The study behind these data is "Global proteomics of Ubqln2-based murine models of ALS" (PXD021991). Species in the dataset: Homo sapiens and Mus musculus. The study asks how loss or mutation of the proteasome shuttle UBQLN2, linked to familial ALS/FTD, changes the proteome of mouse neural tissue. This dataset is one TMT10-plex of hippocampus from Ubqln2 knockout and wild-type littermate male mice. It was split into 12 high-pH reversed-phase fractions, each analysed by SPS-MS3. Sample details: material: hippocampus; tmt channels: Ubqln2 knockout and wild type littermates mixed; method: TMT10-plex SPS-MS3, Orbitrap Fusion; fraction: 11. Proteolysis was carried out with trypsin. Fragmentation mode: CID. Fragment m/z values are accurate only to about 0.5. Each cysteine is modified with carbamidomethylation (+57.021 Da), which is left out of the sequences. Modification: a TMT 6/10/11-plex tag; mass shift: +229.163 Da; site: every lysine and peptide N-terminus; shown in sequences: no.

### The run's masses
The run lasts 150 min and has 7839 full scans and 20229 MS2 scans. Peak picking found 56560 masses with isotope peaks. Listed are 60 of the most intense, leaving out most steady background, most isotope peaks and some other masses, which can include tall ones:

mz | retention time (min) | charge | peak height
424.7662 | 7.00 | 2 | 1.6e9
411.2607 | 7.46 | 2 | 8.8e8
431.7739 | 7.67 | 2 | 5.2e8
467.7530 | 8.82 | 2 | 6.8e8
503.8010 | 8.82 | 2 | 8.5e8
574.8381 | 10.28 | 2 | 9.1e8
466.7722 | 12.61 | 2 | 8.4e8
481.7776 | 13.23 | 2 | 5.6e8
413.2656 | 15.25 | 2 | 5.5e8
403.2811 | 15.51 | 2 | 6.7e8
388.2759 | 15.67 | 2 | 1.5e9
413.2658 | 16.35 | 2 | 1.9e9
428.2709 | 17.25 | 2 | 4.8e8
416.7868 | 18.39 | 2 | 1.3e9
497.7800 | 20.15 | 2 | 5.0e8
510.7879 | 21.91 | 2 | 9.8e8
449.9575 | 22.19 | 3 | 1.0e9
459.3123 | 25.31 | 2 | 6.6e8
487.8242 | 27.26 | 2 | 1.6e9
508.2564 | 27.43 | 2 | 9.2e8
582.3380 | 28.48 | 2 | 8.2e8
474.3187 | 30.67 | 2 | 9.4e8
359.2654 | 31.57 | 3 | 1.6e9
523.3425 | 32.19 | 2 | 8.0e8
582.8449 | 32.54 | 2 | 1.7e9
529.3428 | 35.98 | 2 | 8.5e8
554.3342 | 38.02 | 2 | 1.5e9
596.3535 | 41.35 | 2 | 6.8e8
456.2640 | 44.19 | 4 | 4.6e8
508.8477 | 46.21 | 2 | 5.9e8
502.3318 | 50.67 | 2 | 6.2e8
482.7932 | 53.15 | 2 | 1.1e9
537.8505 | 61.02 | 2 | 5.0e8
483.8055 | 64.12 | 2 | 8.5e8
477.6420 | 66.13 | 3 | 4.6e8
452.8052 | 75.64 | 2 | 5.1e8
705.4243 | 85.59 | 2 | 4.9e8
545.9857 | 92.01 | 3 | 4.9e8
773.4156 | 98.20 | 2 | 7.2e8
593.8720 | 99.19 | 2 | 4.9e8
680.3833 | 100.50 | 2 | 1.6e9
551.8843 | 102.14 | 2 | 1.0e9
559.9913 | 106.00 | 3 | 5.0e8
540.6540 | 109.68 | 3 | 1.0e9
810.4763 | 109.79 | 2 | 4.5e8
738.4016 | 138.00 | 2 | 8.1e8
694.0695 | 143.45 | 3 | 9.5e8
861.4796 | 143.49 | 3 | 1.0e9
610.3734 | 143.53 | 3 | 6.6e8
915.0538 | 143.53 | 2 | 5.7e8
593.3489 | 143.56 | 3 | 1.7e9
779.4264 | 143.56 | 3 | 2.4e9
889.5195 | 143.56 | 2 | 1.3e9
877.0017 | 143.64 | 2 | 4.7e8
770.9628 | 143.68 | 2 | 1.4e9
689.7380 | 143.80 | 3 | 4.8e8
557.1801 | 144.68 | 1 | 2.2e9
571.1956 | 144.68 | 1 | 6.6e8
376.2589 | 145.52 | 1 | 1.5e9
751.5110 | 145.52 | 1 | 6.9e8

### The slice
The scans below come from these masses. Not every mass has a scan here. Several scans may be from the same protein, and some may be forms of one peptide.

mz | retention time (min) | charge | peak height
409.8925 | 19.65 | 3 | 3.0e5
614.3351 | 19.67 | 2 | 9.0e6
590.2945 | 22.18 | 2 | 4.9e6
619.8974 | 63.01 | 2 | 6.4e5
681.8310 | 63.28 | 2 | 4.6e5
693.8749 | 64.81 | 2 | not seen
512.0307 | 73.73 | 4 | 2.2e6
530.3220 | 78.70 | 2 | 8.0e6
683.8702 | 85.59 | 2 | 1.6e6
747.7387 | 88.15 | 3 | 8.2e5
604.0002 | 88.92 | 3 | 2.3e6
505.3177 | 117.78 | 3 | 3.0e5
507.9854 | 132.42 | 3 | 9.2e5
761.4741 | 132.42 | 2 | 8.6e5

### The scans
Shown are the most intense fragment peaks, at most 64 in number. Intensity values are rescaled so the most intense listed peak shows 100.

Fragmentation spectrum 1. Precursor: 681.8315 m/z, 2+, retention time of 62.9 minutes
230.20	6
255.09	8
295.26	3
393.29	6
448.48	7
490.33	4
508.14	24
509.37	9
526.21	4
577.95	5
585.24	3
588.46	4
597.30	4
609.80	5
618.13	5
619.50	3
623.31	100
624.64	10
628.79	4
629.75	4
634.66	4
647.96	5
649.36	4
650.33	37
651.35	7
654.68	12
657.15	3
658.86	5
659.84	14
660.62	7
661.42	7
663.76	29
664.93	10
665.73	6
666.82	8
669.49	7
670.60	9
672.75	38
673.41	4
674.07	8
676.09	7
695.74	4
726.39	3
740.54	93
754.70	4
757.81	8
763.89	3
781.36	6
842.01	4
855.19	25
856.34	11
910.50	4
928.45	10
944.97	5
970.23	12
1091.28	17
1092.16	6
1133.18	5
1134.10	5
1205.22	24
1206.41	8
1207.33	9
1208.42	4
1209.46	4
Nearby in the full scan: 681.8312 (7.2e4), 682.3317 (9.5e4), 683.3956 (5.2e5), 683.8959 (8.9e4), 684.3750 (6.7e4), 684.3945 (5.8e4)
Fragment assignments:
y2-NH3: 255.09
b1: 393.29
b2-H2O: 490.33
b2: 508.14
b3: 623.31
precursor-H2O 2+: 672.75
y6: 740.54
b5: 781.36
y7: 855.19
y7 13C: 856.34
b6: 928.45
y8: 970.23
b7: 1091.28
b7 13C: 1092.16
Call: YDDGTFYPR
Probability correct: 98%

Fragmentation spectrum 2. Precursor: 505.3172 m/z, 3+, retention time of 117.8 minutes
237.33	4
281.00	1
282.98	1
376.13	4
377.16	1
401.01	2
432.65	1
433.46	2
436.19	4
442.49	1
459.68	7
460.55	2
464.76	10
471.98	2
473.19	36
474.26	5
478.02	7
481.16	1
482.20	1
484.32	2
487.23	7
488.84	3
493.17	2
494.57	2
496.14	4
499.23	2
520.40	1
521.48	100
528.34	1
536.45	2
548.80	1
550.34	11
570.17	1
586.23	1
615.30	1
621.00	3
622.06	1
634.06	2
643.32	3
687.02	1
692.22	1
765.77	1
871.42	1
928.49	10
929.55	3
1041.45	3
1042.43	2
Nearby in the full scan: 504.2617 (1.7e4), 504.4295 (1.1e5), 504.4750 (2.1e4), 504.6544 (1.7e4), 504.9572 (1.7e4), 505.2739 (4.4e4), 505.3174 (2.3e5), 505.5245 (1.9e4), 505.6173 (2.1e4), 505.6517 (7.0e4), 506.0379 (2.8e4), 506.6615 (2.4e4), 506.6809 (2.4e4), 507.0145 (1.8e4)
Fragment assignments:
y1: 376.13
y1 13C: 377.16
b6 2+: 436.19
b7 2+: 464.76
y2: 473.19
y2 13C: 474.26
precursor-H2O 3+: 499.23
b8 2+ or y8 2+: 521.48
y4: 643.32
b6: 871.42
b7: 928.49
b7 13C: 929.55
b8: 1041.45
Call: LESQLAGIPK
Probability correct: 99%

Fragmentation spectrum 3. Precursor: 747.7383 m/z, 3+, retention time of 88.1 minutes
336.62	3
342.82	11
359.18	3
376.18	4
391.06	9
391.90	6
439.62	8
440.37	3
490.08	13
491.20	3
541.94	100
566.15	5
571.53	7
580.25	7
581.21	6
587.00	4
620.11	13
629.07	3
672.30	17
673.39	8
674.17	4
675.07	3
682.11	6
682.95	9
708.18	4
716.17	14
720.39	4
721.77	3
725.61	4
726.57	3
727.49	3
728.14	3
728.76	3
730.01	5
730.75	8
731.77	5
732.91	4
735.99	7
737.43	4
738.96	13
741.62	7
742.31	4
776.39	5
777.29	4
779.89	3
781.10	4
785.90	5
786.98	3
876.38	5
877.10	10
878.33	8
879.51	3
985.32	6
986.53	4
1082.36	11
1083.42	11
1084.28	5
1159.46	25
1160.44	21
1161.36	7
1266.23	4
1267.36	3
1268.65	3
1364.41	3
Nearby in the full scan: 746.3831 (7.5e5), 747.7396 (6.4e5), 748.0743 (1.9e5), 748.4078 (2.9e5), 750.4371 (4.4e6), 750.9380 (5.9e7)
Fragment assignments:
y4 2+: 336.62
b4 2+: 342.82
y1: 376.18
b5 2+: 391.06
b6 2+: 439.62
b2: 490.08
b2 13C: 491.20
y8 2+: 541.94
b9 2+: 580.25
b10-H2O 2+ or b10-NH3 2+: 620.11
y4: 672.30
y4 13C: 673.39
y12 2+: 730.75
y15 2+: 876.38
y7: 985.32
y8: 1082.36
b9: 1159.46
b9 13C: 1160.44
Call: EMPPPPPPSPPSEPAQK
Probability correct: 99%

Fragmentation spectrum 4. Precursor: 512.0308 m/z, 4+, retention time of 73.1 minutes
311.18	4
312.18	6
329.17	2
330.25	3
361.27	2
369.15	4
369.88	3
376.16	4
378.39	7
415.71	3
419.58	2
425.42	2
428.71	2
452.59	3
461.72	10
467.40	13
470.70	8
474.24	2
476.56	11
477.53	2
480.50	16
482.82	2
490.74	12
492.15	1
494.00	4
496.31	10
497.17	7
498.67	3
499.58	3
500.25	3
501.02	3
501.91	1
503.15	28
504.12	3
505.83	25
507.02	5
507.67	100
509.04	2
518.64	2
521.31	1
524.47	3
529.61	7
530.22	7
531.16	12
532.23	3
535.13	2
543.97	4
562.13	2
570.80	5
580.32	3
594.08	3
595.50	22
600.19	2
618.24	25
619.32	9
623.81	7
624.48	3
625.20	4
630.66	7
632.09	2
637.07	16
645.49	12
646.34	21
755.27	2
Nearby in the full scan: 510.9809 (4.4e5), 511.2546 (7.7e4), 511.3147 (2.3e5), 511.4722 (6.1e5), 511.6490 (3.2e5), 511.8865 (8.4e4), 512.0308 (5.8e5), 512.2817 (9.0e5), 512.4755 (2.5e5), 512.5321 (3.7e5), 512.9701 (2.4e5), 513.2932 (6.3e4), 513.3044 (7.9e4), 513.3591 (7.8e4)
Fragment assignments:
b4 2+: 480.50
b9 3+: 505.83
precursor-H2O 4+: 507.67
y4: 531.16
y4 13C: 532.23
b6 2+: 595.50
y5: 618.24
y5 13C: 619.32
b7-H2O 2+: 637.07
b7 2+: 646.34
y6: 755.27
Call: KNEEVMTHSGLWR
Probability correct: 99%

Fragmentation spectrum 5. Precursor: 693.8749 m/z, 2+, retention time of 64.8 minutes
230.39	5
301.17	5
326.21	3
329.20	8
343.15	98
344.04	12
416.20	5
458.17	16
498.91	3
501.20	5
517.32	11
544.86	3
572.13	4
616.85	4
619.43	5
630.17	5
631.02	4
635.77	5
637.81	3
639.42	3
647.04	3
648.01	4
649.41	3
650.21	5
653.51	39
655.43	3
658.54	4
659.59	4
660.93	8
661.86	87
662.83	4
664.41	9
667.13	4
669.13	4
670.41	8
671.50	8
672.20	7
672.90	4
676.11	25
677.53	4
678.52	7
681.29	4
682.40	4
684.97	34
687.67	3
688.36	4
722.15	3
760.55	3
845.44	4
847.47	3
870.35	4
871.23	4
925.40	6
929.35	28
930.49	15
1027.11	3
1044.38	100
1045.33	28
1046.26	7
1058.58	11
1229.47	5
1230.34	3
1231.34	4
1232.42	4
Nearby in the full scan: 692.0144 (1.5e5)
Fragment assignments:
a1: 301.17
y3-NH3: 326.21
b1: 329.20
y3: 343.15
b2: 416.20
y4: 458.17
b3: 517.32
precursor-H2O 2+: 684.97
y8: 870.35
b7: 929.35
b7 13C: 930.49
b8: 1044.38
b8 13C: 1045.33
y10: 1058.58
Call: VSTPSLDDPAR
Probability correct: 95%

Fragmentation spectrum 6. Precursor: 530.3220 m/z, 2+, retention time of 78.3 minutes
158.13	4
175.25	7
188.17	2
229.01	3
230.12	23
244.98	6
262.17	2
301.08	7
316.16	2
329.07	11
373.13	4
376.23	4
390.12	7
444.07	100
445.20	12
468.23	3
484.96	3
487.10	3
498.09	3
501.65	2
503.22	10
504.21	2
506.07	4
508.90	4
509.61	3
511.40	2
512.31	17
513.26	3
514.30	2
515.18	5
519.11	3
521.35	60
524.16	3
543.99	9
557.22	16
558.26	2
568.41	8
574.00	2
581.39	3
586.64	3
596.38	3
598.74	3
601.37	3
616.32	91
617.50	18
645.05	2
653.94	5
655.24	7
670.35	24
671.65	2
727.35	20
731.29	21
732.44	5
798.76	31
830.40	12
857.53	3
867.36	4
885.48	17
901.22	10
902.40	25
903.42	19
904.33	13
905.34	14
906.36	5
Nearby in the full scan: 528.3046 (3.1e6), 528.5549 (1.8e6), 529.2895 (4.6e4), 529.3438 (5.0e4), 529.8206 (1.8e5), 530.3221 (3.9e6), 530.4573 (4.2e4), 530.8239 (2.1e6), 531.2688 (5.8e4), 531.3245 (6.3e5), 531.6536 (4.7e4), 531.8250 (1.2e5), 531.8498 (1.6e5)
Fragment assignments:
y2: 262.17
a1: 301.08
y3-NH3: 316.16
b1: 329.07
y4-NH3: 373.13
y4: 390.12
b2: 444.07
b2 13C: 445.20
y5: 503.22
y5 13C: 504.21
precursor-H2O 2+: 521.35
b3: 557.22
b3 13C: 558.26
y6: 616.32
y6 13C: 617.50
b4: 670.35
b5: 727.35
y7: 731.29
y7 13C: 732.44
b7-H2O: 867.36
b7: 885.48
Call: VDLLGASR
Probability correct: 99%

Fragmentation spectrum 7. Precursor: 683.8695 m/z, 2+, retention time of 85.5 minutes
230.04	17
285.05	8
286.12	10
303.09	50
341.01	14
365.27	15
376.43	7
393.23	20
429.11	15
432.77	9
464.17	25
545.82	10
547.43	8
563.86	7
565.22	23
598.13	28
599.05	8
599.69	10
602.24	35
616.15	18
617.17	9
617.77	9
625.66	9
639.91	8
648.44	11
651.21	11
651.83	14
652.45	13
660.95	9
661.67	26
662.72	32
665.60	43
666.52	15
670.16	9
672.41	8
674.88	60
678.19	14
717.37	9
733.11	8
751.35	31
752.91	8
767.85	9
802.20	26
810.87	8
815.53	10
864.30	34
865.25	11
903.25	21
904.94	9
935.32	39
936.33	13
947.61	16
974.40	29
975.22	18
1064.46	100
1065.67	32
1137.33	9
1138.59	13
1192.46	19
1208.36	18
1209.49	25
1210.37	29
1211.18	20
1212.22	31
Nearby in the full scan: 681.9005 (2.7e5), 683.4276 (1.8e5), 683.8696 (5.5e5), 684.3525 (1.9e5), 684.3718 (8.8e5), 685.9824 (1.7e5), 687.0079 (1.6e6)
Fragment assignments:
y2-H2O: 285.05
y2-NH3: 286.12
y2: 303.09
a1: 365.27
b1: 393.23
b2: 464.17
b3: 565.22
y5: 616.15
y5 13C: 617.17
precursor-H2O 2+: 674.88
b4-H2O: 733.11
b4: 751.35
y6: 802.20
b5: 864.30
b5 13C: 865.25
y7: 903.25
b6: 935.32
b6 13C: 936.33
y8: 974.40
y8 13C: 975.22
b7: 1064.46
b8: 1192.46
Call: YATWLAEQR
Probability correct: 99%

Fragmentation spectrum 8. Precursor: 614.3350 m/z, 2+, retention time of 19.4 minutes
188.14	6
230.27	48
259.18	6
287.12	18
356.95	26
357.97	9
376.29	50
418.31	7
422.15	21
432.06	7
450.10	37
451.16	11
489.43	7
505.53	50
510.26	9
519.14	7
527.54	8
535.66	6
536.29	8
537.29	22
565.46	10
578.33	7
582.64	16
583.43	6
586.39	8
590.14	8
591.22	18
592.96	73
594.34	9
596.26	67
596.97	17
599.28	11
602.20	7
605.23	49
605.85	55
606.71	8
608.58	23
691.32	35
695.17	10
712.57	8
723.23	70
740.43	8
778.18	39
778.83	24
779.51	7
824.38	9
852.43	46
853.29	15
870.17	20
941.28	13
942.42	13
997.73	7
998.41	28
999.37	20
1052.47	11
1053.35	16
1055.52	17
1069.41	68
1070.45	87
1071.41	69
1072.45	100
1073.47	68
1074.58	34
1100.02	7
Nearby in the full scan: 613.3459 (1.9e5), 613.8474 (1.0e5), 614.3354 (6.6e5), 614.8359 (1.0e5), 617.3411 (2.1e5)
Fragment assignments:
a1: 259.18
b1: 287.12
y1: 376.29
a2: 422.15
b2-H2O: 432.06
b2: 450.10
b2 13C: 451.16
y2: 505.53
b3-H2O: 519.14
b3: 537.29
b4: 594.34
precursor-H2O 2+: 605.23
y4: 691.32
b5: 723.23
y5: 778.18
a6: 824.38
b6: 852.43
b6 13C: 853.29
y6: 941.28
Call: GYSGEEK
Probability correct: 98%

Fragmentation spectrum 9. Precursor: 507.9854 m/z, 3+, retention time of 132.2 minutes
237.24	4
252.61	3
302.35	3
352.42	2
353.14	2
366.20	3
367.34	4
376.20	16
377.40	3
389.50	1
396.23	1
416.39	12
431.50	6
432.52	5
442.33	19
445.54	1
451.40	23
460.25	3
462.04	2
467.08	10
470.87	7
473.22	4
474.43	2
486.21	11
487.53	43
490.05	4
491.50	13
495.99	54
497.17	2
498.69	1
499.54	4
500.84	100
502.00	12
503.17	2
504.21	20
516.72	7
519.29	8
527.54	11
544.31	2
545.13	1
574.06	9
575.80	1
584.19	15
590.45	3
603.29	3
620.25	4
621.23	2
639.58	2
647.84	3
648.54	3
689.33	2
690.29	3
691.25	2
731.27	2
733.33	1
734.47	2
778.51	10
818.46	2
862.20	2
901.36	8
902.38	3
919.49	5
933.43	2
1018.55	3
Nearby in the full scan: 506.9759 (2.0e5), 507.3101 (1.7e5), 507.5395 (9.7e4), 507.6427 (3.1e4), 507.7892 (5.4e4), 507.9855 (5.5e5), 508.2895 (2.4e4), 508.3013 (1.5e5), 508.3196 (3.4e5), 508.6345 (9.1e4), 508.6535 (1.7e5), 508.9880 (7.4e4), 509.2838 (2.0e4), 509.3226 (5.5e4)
Fragment assignments:
b5 2+: 366.20
y1: 376.20
b7-H2O 2+: 451.40
b7 2+: 460.25
y2-H2O: 486.21
b8-H2O 2+: 500.84
y2: 504.21
b3: 527.54
b9 2+: 574.06
b4: 584.19
y9 2+: 590.45
y3: 603.29
b6: 818.46
b7: 919.49
b8: 1018.55
Call: LAIGFSTVQK
Probability correct: 99%

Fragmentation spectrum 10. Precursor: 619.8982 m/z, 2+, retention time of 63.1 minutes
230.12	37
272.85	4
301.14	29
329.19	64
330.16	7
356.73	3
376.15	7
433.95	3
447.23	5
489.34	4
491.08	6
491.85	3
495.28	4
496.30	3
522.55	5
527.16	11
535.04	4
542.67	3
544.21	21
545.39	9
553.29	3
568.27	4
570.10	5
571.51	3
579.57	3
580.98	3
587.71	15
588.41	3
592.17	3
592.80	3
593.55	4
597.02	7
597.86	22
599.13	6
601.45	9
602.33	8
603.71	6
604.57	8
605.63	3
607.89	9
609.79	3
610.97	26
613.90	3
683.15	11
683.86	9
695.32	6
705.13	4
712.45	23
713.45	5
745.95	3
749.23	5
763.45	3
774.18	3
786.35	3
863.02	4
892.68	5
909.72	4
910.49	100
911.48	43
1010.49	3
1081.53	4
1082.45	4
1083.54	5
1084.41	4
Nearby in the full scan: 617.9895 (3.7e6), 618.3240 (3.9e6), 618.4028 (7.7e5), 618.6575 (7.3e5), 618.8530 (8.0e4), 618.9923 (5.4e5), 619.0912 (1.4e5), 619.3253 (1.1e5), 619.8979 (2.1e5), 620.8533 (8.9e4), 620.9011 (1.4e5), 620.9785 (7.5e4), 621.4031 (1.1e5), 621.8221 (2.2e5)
Fragment assignments:
a1: 301.14
b1: 329.19
y1: 376.15
y2: 447.23
b3: 527.16
y3: 544.21
y3 13C: 545.39
precursor-H2O 2+: 610.97
y5: 712.45
y5 13C: 713.45
y7: 910.49
y7 13C: 911.48
Call: VPTPAPAK
Probability correct: 90%

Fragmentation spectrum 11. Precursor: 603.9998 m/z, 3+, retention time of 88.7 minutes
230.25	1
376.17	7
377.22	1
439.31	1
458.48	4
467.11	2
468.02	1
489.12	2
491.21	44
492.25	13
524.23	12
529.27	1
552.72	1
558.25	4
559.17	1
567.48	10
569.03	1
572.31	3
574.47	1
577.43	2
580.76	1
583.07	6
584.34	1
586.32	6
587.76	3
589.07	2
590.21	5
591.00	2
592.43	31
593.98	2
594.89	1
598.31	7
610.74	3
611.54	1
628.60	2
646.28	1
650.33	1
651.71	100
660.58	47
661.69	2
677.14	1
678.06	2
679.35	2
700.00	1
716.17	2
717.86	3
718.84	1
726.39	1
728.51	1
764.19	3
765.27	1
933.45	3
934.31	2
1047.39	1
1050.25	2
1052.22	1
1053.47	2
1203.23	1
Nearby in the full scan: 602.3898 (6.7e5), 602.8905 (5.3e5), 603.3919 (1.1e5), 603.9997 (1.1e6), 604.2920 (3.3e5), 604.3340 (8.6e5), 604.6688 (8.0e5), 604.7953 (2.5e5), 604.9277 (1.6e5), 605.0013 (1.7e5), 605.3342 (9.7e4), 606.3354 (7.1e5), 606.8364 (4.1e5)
Fragment assignments:
y1: 376.17
y1 13C: 377.22
b7 2+: 467.11
y7 2+: 489.12
y2: 491.21
y2 13C: 492.25
b8 2+: 524.23
b9-H2O 2+: 558.25
b9 2+: 567.48
y3-H2O: 572.31
y9 2+: 583.07
y3: 590.21
b10 2+: 610.74
b11-H2O 2+: 651.71
b11 2+: 660.58
b12 2+: 717.86
y5: 764.19
y5 13C: 765.27
b7: 933.45
b7 13C: 934.31
Call: TEEGTSVLSSVDK
Probability correct: 99%

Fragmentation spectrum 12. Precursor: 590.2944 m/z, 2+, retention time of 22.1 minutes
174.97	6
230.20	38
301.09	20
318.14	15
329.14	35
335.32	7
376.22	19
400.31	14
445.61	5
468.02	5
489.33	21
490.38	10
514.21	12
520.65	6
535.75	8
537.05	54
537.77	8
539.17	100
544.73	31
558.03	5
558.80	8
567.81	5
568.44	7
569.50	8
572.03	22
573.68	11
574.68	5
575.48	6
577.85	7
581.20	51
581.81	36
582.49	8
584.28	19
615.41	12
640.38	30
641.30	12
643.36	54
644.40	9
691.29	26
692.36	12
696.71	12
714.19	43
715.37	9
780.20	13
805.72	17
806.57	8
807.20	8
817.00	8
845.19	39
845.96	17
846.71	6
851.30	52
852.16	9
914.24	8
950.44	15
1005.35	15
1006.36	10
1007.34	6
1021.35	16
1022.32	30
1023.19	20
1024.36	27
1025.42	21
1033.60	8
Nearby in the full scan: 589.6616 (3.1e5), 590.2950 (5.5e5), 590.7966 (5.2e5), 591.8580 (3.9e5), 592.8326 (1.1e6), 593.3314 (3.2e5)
Fragment assignments:
y1: 174.97
a1: 301.09
b1: 329.14
b2: 400.31
b3: 514.21
y4: 537.05
precursor-H2O 2+: 581.20
b4: 643.36
b4 13C: 644.40
b5: 714.19
b5 13C: 715.37
y6: 780.20
b6: 845.19
y7: 851.30
y7 13C: 852.16
b7: 1005.35
b7 13C: 1006.36
Call: VANEAMCR
Probability correct: 99%

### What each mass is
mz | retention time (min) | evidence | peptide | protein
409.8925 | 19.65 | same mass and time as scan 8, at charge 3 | GYSGEEK | Ptpn5
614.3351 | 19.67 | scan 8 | GYSGEEK | Ptpn5
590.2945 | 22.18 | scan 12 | VANEAMCR | Oplah
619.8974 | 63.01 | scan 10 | VPTPAPAK | Plppr3
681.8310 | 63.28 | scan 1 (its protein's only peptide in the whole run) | YDDGTFYPR | Prex2 (rests on one peptide)
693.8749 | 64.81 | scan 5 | VSTPSLDDPAR | Plppr3
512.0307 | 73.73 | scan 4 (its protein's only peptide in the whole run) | KNEEVMTHSGLWR | Cacng2 (or a close relative) (rests on one peptide)
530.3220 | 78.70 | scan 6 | VDLLGASR | Ica1 (or a close relative)
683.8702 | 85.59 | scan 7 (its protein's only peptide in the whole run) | YATWLAEQR | Rbck1 (rests on one peptide)
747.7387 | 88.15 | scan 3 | EMPPPPPPSPPSEPAQK | Ptpn5
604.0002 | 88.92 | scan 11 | TEEGTSVLSSVDK | Ica1
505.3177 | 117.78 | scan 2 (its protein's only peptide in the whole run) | LESQLAGIPK | Abcd2 (rests on one peptide)
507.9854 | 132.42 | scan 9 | LAIGFSTVQK | Nrxn1
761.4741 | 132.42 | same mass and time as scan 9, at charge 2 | LAIGFSTVQK | Nrxn1

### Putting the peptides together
- Scans 3 and 8: 2 peptides of Tyrosine-protein phosphatase non-receptor type 5 (Ptpn5, P54830). These scans cover residues 31-47 and 337-343 of its 541 residues.
- Scans 5 and 10: 2 peptides of Phospholipid phosphatase-related protein type 3 (Plppr3, Q7TPB0). These scans cover residues 291-298 and 378-388 of its 716 residues.
- Scans 6 and 11: 2 peptides of Islet cell autoantigen 1 (Ica1, P97411). These scans cover residues 215-222 and 315-327 of its 478 residues. 1 of the peptides could also come from a close relative.